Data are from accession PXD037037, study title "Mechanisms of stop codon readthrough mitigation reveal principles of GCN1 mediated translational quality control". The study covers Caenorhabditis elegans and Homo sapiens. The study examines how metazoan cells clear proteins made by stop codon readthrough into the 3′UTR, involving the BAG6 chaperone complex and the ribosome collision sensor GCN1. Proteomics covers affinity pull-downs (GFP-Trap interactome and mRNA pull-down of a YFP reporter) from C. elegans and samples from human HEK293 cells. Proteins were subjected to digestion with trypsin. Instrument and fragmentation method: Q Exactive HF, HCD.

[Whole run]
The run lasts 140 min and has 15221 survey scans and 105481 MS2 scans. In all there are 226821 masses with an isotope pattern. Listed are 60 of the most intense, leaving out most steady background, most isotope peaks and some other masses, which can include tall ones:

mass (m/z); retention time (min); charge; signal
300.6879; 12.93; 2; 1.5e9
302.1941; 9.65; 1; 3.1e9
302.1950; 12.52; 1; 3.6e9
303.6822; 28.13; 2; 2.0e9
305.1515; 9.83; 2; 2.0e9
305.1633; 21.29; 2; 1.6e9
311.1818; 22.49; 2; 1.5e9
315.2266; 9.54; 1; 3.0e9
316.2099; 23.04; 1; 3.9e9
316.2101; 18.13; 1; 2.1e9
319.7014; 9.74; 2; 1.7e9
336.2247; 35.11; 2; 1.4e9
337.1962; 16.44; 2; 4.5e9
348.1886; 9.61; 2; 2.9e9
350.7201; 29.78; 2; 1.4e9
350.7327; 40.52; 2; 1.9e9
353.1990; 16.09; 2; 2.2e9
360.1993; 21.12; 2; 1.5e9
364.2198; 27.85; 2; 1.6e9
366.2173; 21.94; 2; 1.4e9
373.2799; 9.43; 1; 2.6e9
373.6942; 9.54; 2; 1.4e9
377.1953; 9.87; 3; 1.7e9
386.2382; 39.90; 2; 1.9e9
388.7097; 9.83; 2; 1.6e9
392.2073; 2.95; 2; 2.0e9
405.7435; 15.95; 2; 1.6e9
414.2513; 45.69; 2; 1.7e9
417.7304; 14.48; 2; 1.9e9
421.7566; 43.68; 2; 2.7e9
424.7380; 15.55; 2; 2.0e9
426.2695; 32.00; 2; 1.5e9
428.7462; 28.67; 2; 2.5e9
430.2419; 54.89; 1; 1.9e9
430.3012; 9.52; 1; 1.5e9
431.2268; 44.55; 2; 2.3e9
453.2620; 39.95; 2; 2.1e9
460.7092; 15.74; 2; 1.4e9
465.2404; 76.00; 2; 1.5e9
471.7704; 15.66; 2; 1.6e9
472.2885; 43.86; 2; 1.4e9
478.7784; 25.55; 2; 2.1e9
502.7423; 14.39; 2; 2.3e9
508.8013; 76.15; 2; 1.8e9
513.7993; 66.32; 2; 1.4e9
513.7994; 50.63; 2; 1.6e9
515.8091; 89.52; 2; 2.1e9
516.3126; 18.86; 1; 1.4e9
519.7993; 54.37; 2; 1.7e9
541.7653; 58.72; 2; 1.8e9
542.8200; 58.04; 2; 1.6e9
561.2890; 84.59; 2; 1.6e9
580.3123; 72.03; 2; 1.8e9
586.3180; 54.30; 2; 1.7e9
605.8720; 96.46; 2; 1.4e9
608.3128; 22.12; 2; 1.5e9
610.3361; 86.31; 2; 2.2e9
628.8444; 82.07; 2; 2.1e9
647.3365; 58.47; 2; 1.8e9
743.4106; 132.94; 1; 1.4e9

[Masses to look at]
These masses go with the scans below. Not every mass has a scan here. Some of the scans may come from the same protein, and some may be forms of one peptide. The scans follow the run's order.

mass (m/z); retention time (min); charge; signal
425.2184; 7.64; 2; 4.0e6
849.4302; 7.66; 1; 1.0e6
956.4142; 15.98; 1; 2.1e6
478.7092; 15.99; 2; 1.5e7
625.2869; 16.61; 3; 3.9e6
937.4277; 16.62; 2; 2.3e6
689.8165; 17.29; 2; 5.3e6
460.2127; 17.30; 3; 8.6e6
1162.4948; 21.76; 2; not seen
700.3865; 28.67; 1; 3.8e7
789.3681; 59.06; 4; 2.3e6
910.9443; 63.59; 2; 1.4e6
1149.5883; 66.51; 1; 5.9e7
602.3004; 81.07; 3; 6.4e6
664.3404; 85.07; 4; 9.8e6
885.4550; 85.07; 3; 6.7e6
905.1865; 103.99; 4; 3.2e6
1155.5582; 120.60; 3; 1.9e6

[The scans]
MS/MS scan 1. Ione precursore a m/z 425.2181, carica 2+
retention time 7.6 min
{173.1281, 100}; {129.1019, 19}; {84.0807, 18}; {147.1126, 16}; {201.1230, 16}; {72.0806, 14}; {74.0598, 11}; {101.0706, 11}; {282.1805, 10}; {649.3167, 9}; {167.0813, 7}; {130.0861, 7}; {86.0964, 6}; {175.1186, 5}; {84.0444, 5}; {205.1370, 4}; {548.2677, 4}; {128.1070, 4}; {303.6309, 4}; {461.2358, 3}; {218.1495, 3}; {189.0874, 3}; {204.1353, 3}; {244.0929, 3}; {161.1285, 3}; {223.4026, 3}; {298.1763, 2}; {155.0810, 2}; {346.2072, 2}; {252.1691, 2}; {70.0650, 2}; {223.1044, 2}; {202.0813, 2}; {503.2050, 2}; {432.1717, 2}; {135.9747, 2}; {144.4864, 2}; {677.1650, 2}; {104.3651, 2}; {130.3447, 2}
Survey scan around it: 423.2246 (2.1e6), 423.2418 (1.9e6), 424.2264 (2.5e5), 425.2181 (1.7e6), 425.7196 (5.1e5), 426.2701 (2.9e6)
What it could be: {"TVTSDQAK": "99%"}
From: Protein MGARP (MGARP, Q8TDB4, Homo sapiens)
Ion assignments:
{173.1281, 100} "a2"; {129.1019, 19} "y1-H2O"; {84.0807, 18} "imm K-NH3"; {147.1126, 16} "y1"; {201.1230, 16} "b2"; {72.0806, 14} "imm V"; {74.0598, 11} "a1"; {101.0706, 11} "imm Q"; {282.1805, 10} "n/a"; {649.3167, 9} "y6"; {167.0813, 7} "n/a"; {130.0861, 7} "y1-NH3"; {86.0964, 6} "n/a"; {175.1186, 5} "n/a"; {84.0444, 5} "imm Q-NH3"; {205.1370, 4} "n/a"; {548.2677, 4} "y5"; {128.1070, 4} "n/a"; {303.6309, 4} "n/a"; {461.2358, 3} "y4"; {218.1495, 3} "y2"; {189.0874, 3} "internal-TS"; {204.1353, 3} "n/a"; {244.0929, 3} "internal-DQ"; {161.1285, 3} "n/a"; {223.4026, 3} "n/a"; {298.1763, 2} "n/a"; {155.0810, 2} "n/a"; {346.2072, 2} "y3"; {252.1691, 2} "n/a"; {70.0650, 2} "n/a"; {223.1044, 2} "n/a"; {202.0813, 2} "n/a"; {503.2050, 2} "n/a"; {432.1717, 2} "internal-TSDQ"; {135.9747, 2} "n/a"; {144.4864, 2} "n/a"; {677.1650, 2} "n/a"; {104.3651, 2} "n/a"; {130.3447, 2} "n/a"

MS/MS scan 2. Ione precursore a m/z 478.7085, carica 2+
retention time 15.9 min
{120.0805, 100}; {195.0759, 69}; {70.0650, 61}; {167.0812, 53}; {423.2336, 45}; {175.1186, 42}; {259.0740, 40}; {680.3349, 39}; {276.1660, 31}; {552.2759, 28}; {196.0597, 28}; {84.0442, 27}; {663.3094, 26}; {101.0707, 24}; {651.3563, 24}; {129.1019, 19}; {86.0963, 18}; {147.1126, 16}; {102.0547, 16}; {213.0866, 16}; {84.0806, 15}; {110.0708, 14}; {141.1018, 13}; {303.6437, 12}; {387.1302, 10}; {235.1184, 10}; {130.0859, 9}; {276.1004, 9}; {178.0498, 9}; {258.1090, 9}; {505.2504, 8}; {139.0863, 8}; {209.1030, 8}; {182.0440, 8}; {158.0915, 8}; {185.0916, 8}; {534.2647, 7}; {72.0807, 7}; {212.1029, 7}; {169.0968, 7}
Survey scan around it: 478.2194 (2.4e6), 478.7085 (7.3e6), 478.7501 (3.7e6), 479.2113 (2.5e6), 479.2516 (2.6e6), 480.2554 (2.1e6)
What it could be: {"EM(ox)QEFTR": "99%"}
From: HIRA-interacting protein 3 (HIRIP3, Q9BW71, Homo sapiens)
Ion assignments:
{120.0805, 100} "imm F"; {195.0759, 69} "n/a"; {70.0650, 61} "n/a"; {167.0812, 53} "n/a"; {423.2336, 45} "y3"; {175.1186, 42} "y1"; {259.0740, 40} "b2-H2O"; {680.3349, 39} "y5"; {276.1660, 31} "y2"; {552.2759, 28} "y4"; {196.0597, 28} "n/a"; {84.0442, 27} "imm E-H2O"; {663.3094, 26} "y5-NH3"; {101.0707, 24} "imm Q"; {651.3563, 24} "n/a"; {129.1019, 19} "n/a"; {86.0963, 18} "n/a"; {147.1126, 16} "n/a"; {102.0547, 16} "a1"; {213.0866, 16} "b2-CH4SO"; {84.0806, 15} "n/a"; {110.0708, 14} "n/a"; {141.1018, 13} "n/a"; {303.6437, 12} "n/a"; {387.1302, 10} "b3-H2O"; {235.1184, 10} "n/a"; {130.0859, 9} "n/a"; {276.1004, 9} "internal-M(ox)Q"; {178.0498, 9} "n/a"; {258.1090, 9} "internal-QE"; {505.2504, 8} "n/a"; {139.0863, 8} "n/a"; {209.1030, 8} "n/a"; {182.0440, 8} "n/a"; {158.0915, 8} "y1-NH3"; {185.0916, 8} "n/a"; {534.2647, 7} "y4-H2O"; {72.0807, 7} "n/a"; {212.1029, 7} "n/a"; {169.0968, 7} "n/a"

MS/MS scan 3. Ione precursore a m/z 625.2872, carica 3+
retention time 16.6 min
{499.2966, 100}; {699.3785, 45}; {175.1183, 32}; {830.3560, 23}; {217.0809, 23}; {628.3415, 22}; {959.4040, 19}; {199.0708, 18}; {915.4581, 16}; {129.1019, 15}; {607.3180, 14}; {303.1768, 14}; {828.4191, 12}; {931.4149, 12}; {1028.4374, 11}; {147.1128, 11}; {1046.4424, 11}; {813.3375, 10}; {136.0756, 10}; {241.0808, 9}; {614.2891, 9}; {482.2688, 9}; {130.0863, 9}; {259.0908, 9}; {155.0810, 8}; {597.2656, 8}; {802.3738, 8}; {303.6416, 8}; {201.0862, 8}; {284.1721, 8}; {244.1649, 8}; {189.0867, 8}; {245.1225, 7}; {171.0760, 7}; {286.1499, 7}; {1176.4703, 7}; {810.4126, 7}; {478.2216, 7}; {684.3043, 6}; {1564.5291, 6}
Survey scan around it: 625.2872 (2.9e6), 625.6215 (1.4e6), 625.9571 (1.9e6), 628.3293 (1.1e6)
What it could be: {"QAREESEESEAEPVQR": "99%"}
From: HIRA-interacting protein 3 (HIRIP3, Q9BW71, Homo sapiens)
Ion assignments:
{499.2966, 100} "y4"; {699.3785, 45} "y6"; {175.1183, 32} "y1"; {830.3560, 23} "b7"; {217.0809, 23} "internal-ES"; {628.3415, 22} "y5"; {959.4040, 19} "b8"; {199.0708, 18} "internal-ES-H2O"; {915.4581, 16} "y8"; {129.1019, 15} "n/a"; {607.3180, 14} "n/a"; {303.1768, 14} "y2"; {828.4191, 12} "y7"; {931.4149, 12} "a8"; {1028.4374, 11} "b9-H2O"; {147.1128, 11} "n/a"; {1046.4424, 11} "b9"; {813.3375, 10} "b7-NH3"; {136.0756, 10} "n/a"; {241.0808, 9} "internal-EE-H2O"; {614.2891, 9} "b5"; {482.2688, 9} "y4-NH3"; {130.0863, 9} "n/a"; {259.0908, 9} "internal-EE"; {155.0810, 8} "n/a"; {597.2656, 8} "b5-NH3"; {802.3738, 8} "n/a"; {303.6416, 8} "n/a"; {201.0862, 8} "internal-EA"; {284.1721, 8} "n/a"; {244.1649, 8} "n/a"; {189.0867, 8} "internal-ES-CO"; {245.1225, 7} "n/a"; {171.0760, 7} "n/a"; {286.1499, 7} "y2-NH3"; {1176.4703, 7} "n/a"; {810.4126, 7} "y7-H2O"; {478.2216, 7} "n/a"; {684.3043, 6} "n/a"; {1564.5291, 6} "n/a"

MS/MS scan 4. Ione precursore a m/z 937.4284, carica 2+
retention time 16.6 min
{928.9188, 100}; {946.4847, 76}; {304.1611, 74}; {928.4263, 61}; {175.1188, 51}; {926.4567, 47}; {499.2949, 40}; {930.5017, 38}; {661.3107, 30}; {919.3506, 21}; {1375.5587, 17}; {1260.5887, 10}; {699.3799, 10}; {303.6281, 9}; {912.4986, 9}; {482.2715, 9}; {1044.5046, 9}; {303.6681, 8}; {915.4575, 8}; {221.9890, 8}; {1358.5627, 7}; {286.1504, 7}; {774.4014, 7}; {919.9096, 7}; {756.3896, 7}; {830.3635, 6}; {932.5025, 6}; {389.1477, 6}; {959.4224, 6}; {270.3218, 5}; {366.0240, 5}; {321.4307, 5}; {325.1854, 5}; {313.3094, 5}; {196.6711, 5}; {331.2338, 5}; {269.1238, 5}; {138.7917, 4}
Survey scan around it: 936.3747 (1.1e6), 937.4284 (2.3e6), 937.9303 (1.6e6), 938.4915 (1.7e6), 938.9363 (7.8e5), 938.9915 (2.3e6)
Same neutral mass as scan 3, in a different charge state and at about the same time. Shared peaks include that scan's b7, b8, y1, y4, y6 and y8.
What it could be: {"QAREESEESEAEPVQR": "90%"}
From: HIRA-interacting protein 3 (HIRIP3, Q9BW71, Homo sapiens)
Ion assignments:
{928.9188, 100} "p-NH3^2+"; {946.4847, 76} "n/a"; {304.1611, 74} "n/a"; {928.4263, 61} "p-H2O^2+"; {175.1188, 51} "y1"; {926.4567, 47} "n/a"; {499.2949, 40} "y4"; {930.5017, 38} "n/a"; {661.3107, 30} "n/a"; {919.3506, 21} "n/a"; {1375.5587, 17} "b12"; {1260.5887, 10} "y11"; {699.3799, 10} "y6"; {303.6281, 9} "n/a"; {912.4986, 9} "n/a"; {482.2715, 9} "y4-NH3"; {1044.5046, 9} "y9"; {303.6681, 8} "n/a"; {915.4575, 8} "y8"; {221.9890, 8} "n/a"; {1358.5627, 7} "n/a"; {286.1504, 7} "y2-NH3"; {774.4014, 7} "n/a"; {919.9096, 7} "n/a"; {756.3896, 7} "n/a"; {830.3635, 6} "b7"; {932.5025, 6} "n/a"; {389.1477, 6} "n/a"; {959.4224, 6} "b8"; {270.3218, 5} "n/a"; {366.0240, 5} "n/a"; {321.4307, 5} "n/a"; {325.1854, 5} "internal-PVQ"; {313.3094, 5} "n/a"; {196.6711, 5} "n/a"; {331.2338, 5} "n/a"; {269.1238, 5} "n/a"; {138.7917, 4} "n/a"

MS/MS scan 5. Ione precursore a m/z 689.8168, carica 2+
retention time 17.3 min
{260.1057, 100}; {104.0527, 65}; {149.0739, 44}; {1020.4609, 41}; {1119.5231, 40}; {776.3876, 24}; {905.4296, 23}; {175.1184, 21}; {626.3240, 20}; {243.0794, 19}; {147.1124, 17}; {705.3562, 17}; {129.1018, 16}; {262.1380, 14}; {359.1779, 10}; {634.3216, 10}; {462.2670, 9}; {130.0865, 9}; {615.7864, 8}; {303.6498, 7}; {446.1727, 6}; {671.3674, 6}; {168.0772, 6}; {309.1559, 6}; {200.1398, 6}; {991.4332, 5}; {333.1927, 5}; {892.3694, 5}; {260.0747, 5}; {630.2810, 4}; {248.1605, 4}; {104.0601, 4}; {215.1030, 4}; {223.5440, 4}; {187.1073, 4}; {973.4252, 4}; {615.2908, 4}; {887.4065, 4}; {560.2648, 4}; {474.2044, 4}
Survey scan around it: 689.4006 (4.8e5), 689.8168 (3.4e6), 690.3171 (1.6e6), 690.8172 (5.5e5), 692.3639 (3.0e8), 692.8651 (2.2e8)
What it could be: {"MQVDEAASREDK": "99%"}
From: HIRA-interacting protein 3 (HIRIP3, Q9BW71, Homo sapiens)
Ion assignments:
{260.1057, 100} "b2"; {104.0527, 65} "imm M"; {149.0739, 44} "n/a"; {1020.4609, 41} "y9"; {1119.5231, 40} "y10"; {776.3876, 24} "y7"; {905.4296, 23} "y8"; {175.1184, 21} "n/a"; {626.3240, 20} "n/a"; {243.0794, 19} "b2-NH3"; {147.1124, 17} "y1"; {705.3562, 17} "y6"; {129.1018, 16} "y1-H2O"; {262.1380, 14} "y2"; {359.1779, 10} "b3"; {634.3216, 10} "y5"; {462.2670, 9} "n/a"; {130.0865, 9} "y1-NH3"; {615.7864, 8} "y11-NH3^2+"; {303.6498, 7} "n/a"; {446.1727, 6} "n/a"; {671.3674, 6} "n/a"; {168.0772, 6} "n/a"; {309.1559, 6} "n/a"; {200.1398, 6} "n/a"; {991.4332, 5} "n/a"; {333.1927, 5} "n/a"; {892.3694, 5} "n/a"; {260.0747, 5} "n/a"; {630.2810, 4} "n/a"; {248.1605, 4} "n/a"; {104.0601, 4} "n/a"; {215.1030, 4} "internal-VD"; {223.5440, 4} "n/a"; {187.1073, 4} "internal-VD-CO"; {973.4252, 4} "n/a"; {615.2908, 4} "y11-H2O^2+"; {887.4065, 4} "y8-H2O"; {560.2648, 4} "y10^2+"; {474.2044, 4} "b4"

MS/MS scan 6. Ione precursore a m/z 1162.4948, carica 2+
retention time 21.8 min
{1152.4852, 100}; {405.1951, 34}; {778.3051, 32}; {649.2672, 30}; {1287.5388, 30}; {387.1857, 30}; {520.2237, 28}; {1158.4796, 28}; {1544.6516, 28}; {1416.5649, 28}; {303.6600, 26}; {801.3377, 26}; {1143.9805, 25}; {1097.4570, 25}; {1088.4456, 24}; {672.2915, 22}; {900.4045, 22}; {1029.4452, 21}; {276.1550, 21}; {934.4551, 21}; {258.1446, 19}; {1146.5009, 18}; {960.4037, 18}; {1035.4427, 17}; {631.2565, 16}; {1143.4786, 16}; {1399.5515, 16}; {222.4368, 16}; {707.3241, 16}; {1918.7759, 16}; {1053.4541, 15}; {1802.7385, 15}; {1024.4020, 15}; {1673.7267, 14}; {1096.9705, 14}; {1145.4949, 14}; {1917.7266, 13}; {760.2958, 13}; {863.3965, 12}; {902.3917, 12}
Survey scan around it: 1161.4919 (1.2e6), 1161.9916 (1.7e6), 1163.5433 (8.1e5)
What it could be: {"EQREEEVEEEEKEEDEEK as its M+2 isotope": "99%"}
From: HIRA-interacting protein 3 (HIRIP3, Q9BW71, Homo sapiens)
Ion assignments:
{1152.4852, 100} "p-H2O^2+"; {405.1951, 34} "y3"; {778.3051, 32} "y6"; {649.2672, 30} "y5"; {1287.5388, 30} "b10"; {387.1857, 30} "y3-H2O"; {520.2237, 28} "y4"; {1158.4796, 28} "b9"; {1544.6516, 28} "b12"; {1416.5649, 28} "b11"; {303.6600, 26} "n/a"; {801.3377, 26} "b6"; {1143.9805, 25} "n/a"; {1097.4570, 25} "n/a"; {1088.4456, 24} "b17^2+"; {672.2915, 22} "b5"; {900.4045, 22} "b7"; {1029.4452, 21} "b8"; {276.1550, 21} "y2"; {934.4551, 21} "n/a"; {258.1446, 19} "y2-H2O"; {1146.5009, 18} "y9-H2O"; {960.4037, 18} "n/a"; {1035.4427, 17} "y8"; {631.2565, 16} "y5-H2O"; {1143.4786, 16} "n/a"; {1399.5515, 16} "b11-NH3"; {222.4368, 16} "n/a"; {707.3241, 16} "n/a"; {1918.7759, 16} "n/a"; {1053.4541, 15} "n/a"; {1802.7385, 15} "b14"; {1024.4020, 15} "n/a"; {1673.7267, 14} "b13"; {1096.9705, 14} "y17^2+"; {1145.4949, 14} "n/a"; {1917.7266, 13} "n/a"; {760.2958, 13} "y6-H2O"; {863.3965, 12} "n/a"; {902.3917, 12} "n/a"

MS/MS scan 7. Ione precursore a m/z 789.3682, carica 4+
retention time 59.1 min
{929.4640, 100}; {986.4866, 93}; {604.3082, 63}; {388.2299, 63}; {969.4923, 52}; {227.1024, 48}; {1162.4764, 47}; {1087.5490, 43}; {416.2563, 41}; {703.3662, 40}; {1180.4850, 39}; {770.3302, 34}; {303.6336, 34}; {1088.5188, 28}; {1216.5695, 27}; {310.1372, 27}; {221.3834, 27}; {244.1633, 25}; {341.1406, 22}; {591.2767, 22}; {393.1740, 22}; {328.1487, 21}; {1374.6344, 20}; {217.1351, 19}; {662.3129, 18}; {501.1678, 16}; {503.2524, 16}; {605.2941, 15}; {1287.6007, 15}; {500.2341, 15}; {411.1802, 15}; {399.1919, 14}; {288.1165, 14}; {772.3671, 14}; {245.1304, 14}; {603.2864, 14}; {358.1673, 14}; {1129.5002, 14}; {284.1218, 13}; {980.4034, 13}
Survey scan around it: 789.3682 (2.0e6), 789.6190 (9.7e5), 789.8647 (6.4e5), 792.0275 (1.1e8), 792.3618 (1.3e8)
What it could be: {"EASAC(cam)PGHVEAAPETTAVSAETGPEVTDAAAR as its M+2 isotope": "90%"}
From: Protein MGARP (MGARP, Q8TDB4, Homo sapiens)
Ion assignments:
{929.4640, 100} "y9"; {986.4866, 93} "y10"; {604.3082, 63} "y6"; {388.2299, 63} "y4"; {969.4923, 52} "n/a"; {227.1024, 48} "internal-PE"; {1162.4764, 47} "b12-H2O"; {1087.5490, 43} "y11"; {416.2563, 41} "n/a"; {703.3662, 40} "y7"; {1180.4850, 39} "b12"; {770.3302, 34} "n/a"; {303.6336, 34} "n/a"; {1088.5188, 28} "n/a"; {1216.5695, 27} "y12"; {310.1372, 27} "internal-PET-H2O"; {221.3834, 27} "n/a"; {244.1633, 25} "n/a"; {341.1406, 22} "b4-H2O"; {591.2767, 22} "n/a"; {393.1740, 22} "n/a"; {328.1487, 21} "internal-PET"; {1374.6344, 20} "y14"; {217.1351, 19} "n/a"; {662.3129, 18} "n/a"; {501.1678, 16} "b5-H2O"; {503.2524, 16} "y5"; {605.2941, 15} "n/a"; {1287.6007, 15} "y13"; {500.2341, 15} "internal-PETTA"; {411.1802, 15} "n/a"; {399.1919, 14} "n/a"; {288.1165, 14} "b3"; {772.3671, 14} "n/a"; {245.1304, 14} "n/a"; {603.2864, 14} "n/a"; {358.1673, 14} "n/a"; {1129.5002, 14} "n/a"; {284.1218, 13} "internal-GPE"; {980.4034, 13} "n/a"

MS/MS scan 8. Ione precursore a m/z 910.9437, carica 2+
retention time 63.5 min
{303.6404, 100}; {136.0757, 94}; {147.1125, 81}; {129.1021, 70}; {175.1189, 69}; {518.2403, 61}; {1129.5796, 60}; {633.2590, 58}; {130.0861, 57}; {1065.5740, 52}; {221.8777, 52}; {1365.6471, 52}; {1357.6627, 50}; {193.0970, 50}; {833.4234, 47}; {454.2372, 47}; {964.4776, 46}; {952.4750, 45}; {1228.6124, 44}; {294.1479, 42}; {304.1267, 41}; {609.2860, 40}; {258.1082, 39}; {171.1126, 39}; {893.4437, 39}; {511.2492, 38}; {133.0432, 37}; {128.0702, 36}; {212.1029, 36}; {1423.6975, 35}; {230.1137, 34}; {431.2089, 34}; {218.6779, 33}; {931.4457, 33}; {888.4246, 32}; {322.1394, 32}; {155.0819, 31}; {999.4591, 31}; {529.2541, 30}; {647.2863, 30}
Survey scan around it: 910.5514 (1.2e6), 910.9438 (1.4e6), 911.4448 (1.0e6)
What it could be: {"LGTQEYLQQLESHM(ox)K": "99%"}
From: Enhancer of mRNA-decapping protein 4 (EDC4, Q6P2E9, Homo sapiens)
Ion assignments:
{303.6404, 100} "n/a"; {136.0757, 94} "imm Y"; {147.1125, 81} "y1"; {129.1021, 70} "y1-H2O"; {175.1189, 69} "n/a"; {518.2403, 61} "y4"; {1129.5796, 60} "y9"; {633.2590, 58} "n/a"; {130.0861, 57} "y1-NH3"; {1065.5740, 52} "y9-CH4SO"; {221.8777, 52} "n/a"; {1365.6471, 52} "n/a"; {1357.6627, 50} "n/a"; {193.0970, 50} "n/a"; {833.4234, 47} "n/a"; {454.2372, 47} "n/a"; {964.4776, 46} "n/a"; {952.4750, 45} "n/a"; {1228.6124, 44} "n/a"; {294.1479, 42} "y2"; {304.1267, 41} "n/a"; {609.2860, 40} "n/a"; {258.1082, 39} "n/a"; {171.1126, 39} "b2"; {893.4437, 39} "n/a"; {511.2492, 38} "b5-H2O"; {133.0432, 37} "n/a"; {128.0702, 36} "n/a"; {212.1029, 36} "n/a"; {1423.6975, 35} "n/a"; {230.1137, 34} "n/a"; {431.2089, 34} "y3"; {218.6779, 33} "n/a"; {931.4457, 33} "n/a"; {888.4246, 32} "y7"; {322.1394, 32} "n/a"; {155.0819, 31} "n/a"; {999.4591, 31} "y8-NH3"; {529.2541, 30} "b5"; {647.2863, 30} "y5"

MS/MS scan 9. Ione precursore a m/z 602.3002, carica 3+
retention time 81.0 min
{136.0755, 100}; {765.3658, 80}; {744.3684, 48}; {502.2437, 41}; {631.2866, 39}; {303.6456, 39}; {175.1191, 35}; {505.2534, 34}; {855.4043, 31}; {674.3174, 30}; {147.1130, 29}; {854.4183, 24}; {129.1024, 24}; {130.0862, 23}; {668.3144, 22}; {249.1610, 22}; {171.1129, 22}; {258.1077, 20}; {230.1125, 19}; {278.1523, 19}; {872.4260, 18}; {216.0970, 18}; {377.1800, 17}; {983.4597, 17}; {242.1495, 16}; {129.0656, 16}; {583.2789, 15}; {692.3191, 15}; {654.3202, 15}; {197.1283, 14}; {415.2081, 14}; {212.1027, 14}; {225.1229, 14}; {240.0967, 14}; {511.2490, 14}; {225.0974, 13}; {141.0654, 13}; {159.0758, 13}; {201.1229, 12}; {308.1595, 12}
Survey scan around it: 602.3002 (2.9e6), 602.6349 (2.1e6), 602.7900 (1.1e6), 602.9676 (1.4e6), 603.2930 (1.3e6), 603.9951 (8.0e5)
Against scan 8, the neutral mass is about 15.99 Da lighter. The peaks in common include scan 8's b2 and y1. Moved by the same mass: scan 8's y2 to 278.15, y3 to 415.21, y4 to 502.24, y5 to 631.29, y7 to 872.43.
What it could be: {"LGTQEYLQQLESHMK": "99%"}
From: Enhancer of mRNA-decapping protein 4 (EDC4, Q6P2E9, Homo sapiens)
Ion assignments:
{136.0755, 100} "imm Y"; {765.3658, 80} "n/a"; {744.3684, 48} "y6"; {502.2437, 41} "y4"; {631.2866, 39} "y5"; {303.6456, 39} "n/a"; {175.1191, 35} "n/a"; {505.2534, 34} "n/a"; {855.4043, 31} "y7-NH3"; {674.3174, 30} "b6-H2O"; {147.1130, 29} "y1"; {854.4183, 24} "y7-H2O"; {129.1024, 24} "y1-H2O"; {130.0862, 23} "y1-NH3"; {668.3144, 22} "n/a"; {249.1610, 22} "n/a"; {171.1129, 22} "b2"; {258.1077, 20} "internal-QE"; {230.1125, 19} "internal-TQ"; {278.1523, 19} "y2"; {872.4260, 18} "y7"; {216.0970, 18} "n/a"; {377.1800, 17} "n/a"; {983.4597, 17} "y8-NH3"; {242.1495, 16} "internal-LQ"; {129.0656, 16} "n/a"; {583.2789, 15} "n/a"; {692.3191, 15} "b6"; {654.3202, 15} "n/a"; {197.1283, 14} "n/a"; {415.2081, 14} "y3"; {212.1027, 14} "internal-TQ-H2O"; {225.1229, 14} "n/a"; {240.0967, 14} "internal-QE-H2O"; {511.2490, 14} "b5-H2O"; {225.0974, 13} "internal-SH"; {141.0654, 13} "internal-GT-H2O"; {159.0758, 13} "internal-GT"; {201.1229, 12} "n/a"; {308.1595, 12} "n/a"

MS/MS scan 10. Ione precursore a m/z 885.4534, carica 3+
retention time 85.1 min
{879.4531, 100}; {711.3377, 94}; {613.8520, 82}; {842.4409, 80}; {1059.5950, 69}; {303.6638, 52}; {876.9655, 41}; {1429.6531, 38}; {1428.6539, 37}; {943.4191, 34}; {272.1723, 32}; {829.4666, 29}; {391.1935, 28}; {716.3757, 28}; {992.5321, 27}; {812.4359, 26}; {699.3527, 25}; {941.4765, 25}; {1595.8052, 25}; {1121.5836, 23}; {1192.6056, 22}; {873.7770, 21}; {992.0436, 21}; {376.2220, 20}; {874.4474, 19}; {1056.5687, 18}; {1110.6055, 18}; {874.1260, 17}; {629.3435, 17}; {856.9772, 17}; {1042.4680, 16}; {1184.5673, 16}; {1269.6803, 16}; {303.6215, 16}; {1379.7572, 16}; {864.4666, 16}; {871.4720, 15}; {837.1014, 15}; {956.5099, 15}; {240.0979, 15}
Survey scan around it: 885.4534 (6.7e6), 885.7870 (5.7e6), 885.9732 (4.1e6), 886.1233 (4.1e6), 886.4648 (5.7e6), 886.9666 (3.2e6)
What it could be: {"EQREEAAEVASLDVANIISGSGRPR": "90%"}
From: HIRA-interacting protein 3 (HIRIP3, Q9BW71, Homo sapiens)
Ion assignments:
{879.4531, 100} "p-H2O^3+"; {711.3377, 94} "n/a"; {613.8520, 82} "y12^2+"; {842.4409, 80} "y24^3+"; {1059.5950, 69} "n/a"; {303.6638, 52} "n/a"; {876.9655, 41} "n/a"; {1429.6531, 38} "b13 iso1"; {1428.6539, 37} "b13"; {943.4191, 34} "b8"; {272.1723, 32} "y2"; {829.4666, 29} "y8"; {391.1935, 28} "n/a"; {716.3757, 28} "y7"; {992.5321, 27} "n/a"; {812.4359, 26} "y8-NH3"; {699.3527, 25} "y7-NH3"; {941.4765, 25} "n/a"; {1595.8052, 25} "n/a"; {1121.5836, 23} "n/a"; {1192.6056, 22} "n/a"; {873.7770, 21} "n/a"; {992.0436, 21} "y20^2+"; {376.2220, 20} "n/a"; {874.4474, 19} "n/a"; {1056.5687, 18} "y21^2+"; {1110.6055, 18} "y11-NH3"; {874.1260, 17} "n/a"; {629.3435, 17} "y6"; {856.9772, 17} "n/a"; {1042.4680, 16} "b9"; {1184.5673, 16} "n/a"; {1269.6803, 16} "n/a"; {303.6215, 16} "n/a"; {1379.7572, 16} "n/a"; {864.4666, 16} "n/a"; {871.4720, 15} "n/a"; {837.1014, 15} "n/a"; {956.5099, 15} "y19^2+"; {240.0979, 15} "b2-H2O"

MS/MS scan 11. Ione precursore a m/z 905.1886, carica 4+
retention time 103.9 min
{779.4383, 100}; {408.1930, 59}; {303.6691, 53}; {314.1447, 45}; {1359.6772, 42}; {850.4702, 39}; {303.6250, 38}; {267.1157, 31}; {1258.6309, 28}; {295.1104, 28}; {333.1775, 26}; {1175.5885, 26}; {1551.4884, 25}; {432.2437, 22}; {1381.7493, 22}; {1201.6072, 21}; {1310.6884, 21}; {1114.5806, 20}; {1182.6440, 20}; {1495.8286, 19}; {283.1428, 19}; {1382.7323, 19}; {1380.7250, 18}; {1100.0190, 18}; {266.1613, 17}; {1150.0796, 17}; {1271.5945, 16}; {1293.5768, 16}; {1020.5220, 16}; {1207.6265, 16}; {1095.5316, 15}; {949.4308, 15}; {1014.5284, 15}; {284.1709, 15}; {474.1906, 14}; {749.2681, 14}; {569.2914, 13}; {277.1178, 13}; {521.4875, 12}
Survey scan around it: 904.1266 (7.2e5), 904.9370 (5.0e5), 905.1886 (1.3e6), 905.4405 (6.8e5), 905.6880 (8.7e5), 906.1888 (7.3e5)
What it could be: {"M(ox)FILDRVEGDTC(cam)SLNEFTITGSTYAPIGEVHK as its M+1 isotope": "85%", "anything else": "15%"}
From: Sarcoplasmic/endoplasmic reticulum calcium ATPase 2 (ATP2A2, P16615, Homo sapiens)
Ion assignments:
{779.4383, 100} "y7"; {408.1930, 59} "b3"; {303.6691, 53} "n/a"; {314.1447, 45} "n/a"; {1359.6772, 42} "y13"; {850.4702, 39} "y8"; {303.6250, 38} "n/a"; {267.1157, 31} "a2"; {1258.6309, 28} "y12"; {295.1104, 28} "b2"; {333.1775, 26} "y6-NH3^2+"; {1175.5885, 26} "n/a"; {1551.4884, 25} "n/a"; {432.2437, 22} "n/a"; {1381.7493, 22} "n/a"; {1201.6072, 21} "y11"; {1310.6884, 21} "n/a"; {1114.5806, 20} "y10"; {1182.6440, 20} "n/a"; {1495.8286, 19} "n/a"; {283.1428, 19} "n/a"; {1382.7323, 19} "n/a"; {1380.7250, 18} "n/a"; {1100.0190, 18} "n/a"; {266.1613, 17} "y2-H2O"; {1150.0796, 17} "n/a"; {1271.5945, 16} "n/a"; {1293.5768, 16} "b23-H2O^2+"; {1020.5220, 16} "b8"; {1207.6265, 16} "n/a"; {1095.5316, 15} "n/a"; {949.4308, 15} "n/a"; {1014.5284, 15} "n/a"; {284.1709, 15} "y2"; {474.1906, 14} "n/a"; {749.2681, 14} "n/a"; {569.2914, 13} "y5"; {277.1178, 13} "internal-EF"; {521.4875, 12} "n/a"

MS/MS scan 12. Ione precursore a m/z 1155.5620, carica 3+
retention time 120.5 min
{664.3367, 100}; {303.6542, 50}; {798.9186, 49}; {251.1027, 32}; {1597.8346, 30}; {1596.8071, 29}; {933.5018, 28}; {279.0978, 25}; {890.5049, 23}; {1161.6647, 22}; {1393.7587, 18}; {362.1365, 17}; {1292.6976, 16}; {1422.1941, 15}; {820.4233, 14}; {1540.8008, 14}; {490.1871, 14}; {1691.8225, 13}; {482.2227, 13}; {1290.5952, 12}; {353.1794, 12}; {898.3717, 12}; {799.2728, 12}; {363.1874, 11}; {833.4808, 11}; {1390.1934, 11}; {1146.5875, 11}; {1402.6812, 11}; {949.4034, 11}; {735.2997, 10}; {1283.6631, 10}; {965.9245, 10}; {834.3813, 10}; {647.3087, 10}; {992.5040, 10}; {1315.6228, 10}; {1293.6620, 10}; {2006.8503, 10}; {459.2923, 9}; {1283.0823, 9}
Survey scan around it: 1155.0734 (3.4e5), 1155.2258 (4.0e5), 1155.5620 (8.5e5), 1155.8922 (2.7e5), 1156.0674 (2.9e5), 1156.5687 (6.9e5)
What it could be: {"DYTQINVGNLELSANHN(deam)ILQIVDVC(cam)M(ox)ESEK as its M+1 isotope": "20%", "DYTQINVGNLELSAN(deam)HNILQIVDVC(cam)M(ox)ESEK as its M+1 isotope": "15%", "DYTQINVGN(deam)LELSANHNILQIVDVC(cam)M(ox)ESEK as its M+1 isotope": "15%", "anything else": "50%"}
From: Probable ATP-dependent RNA helicase DDX17 (DDX17, Q92841, Homo sapiens), if the peptide is right
Ion assignments for the first candidate:
{664.3367, 100} "n/a"; {303.6542, 50} "n/a"; {798.9186, 49} "n/a"; {251.1027, 32} "a2"; {1597.8346, 30} "n/a"; {1596.8071, 29} "n/a"; {933.5018, 28} "n/a"; {279.0978, 25} "b2"; {890.5049, 23} "n/a"; {1161.6647, 22} "n/a"; {1393.7587, 18} "n/a"; {362.1365, 17} "b3-H2O"; {1292.6976, 16} "n/a"; {1422.1941, 15} "y25^2+"; {820.4233, 14} "n/a"; {1540.8008, 14} "n/a"; {490.1871, 14} "b4-H2O"; {1691.8225, 13} "n/a"; {482.2227, 13} "n/a"; {1290.5952, 12} "n/a"; {353.1794, 12} "n/a"; {898.3717, 12} "y7"; {799.2728, 12} "n/a"; {363.1874, 11} "y3"; {833.4808, 11} "n/a"; {1390.1934, 11} "y25-CH4SO^2+"; {1146.5875, 11} "n/a"; {1402.6812, 11} "n/a"; {949.4034, 11} "y8-CH4SO"; {735.2997, 10} "y6-CH4SO"; {1283.6631, 10} "b23^2+"; {965.9245, 10} "n/a"; {834.3813, 10} "n/a"; {647.3087, 10} "n/a"; {992.5040, 10} "n/a"; {1315.6228, 10} "y23^2+"; {1293.6620, 10} "n/a"; {2006.8503, 10} "n/a"; {459.2923, 9} "n/a"; {1283.0823, 9} "n/a"

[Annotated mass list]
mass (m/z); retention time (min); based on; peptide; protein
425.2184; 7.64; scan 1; TVTSDQAK; MGARP
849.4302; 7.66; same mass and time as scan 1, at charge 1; TVTSDQAK; MGARP
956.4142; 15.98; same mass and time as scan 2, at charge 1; EM(ox)QEFTR; HIRIP3
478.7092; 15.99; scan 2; EM(ox)QEFTR; HIRIP3
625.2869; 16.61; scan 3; QAREESEESEAEPVQR; HIRIP3
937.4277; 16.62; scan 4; QAREESEESEAEPVQR; HIRIP3
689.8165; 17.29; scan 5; MQVDEAASREDK; HIRIP3
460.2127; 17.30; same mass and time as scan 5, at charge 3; MQVDEAASREDK; HIRIP3
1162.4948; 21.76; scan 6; EQREEEVEEEEKEEDEEK as its M+2 isotope; HIRIP3
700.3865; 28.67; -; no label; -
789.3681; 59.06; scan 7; EASAC(cam)PGHVEAAPETTAVSAETGPEVTDAAAR as its M+2 isotope; MGARP
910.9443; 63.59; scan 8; LGTQEYLQQLESHM(ox)K; EDC4
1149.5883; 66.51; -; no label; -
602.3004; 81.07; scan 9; LGTQEYLQQLESHMK; EDC4
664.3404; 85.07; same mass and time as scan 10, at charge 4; EQREEAAEVASLDVANIISGSGRPR; HIRIP3
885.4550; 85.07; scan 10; EQREEAAEVASLDVANIISGSGRPR; HIRIP3
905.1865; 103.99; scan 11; M(ox)FILDRVEGDTC(cam)SLNEFTITGSTYAPIGEVHK as its M+1 isotope; ATP2A2
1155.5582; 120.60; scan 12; DYTQINVGNLELSANHN(deam)ILQIVDVC(cam)M(ox)ESEK as its M+1 isotope (only a guess); DDX17, if the peptide is right

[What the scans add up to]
- Scans 1 and 7: 2 peptides of Protein MGARP (MGARP, Q8TDB4, Homo sapiens). These scans cover residues 66-73 and 135-166 of its 240 residues.
- Scans 2, 3, 4, 5, 6 and 10: 5 peptides of HIRA-interacting protein 3 (HIRIP3, Q9BW71, Homo sapiens). These scans cover residues 6-12, 61-72, 191-206, 237-254 and 482-506 of its 556 residues.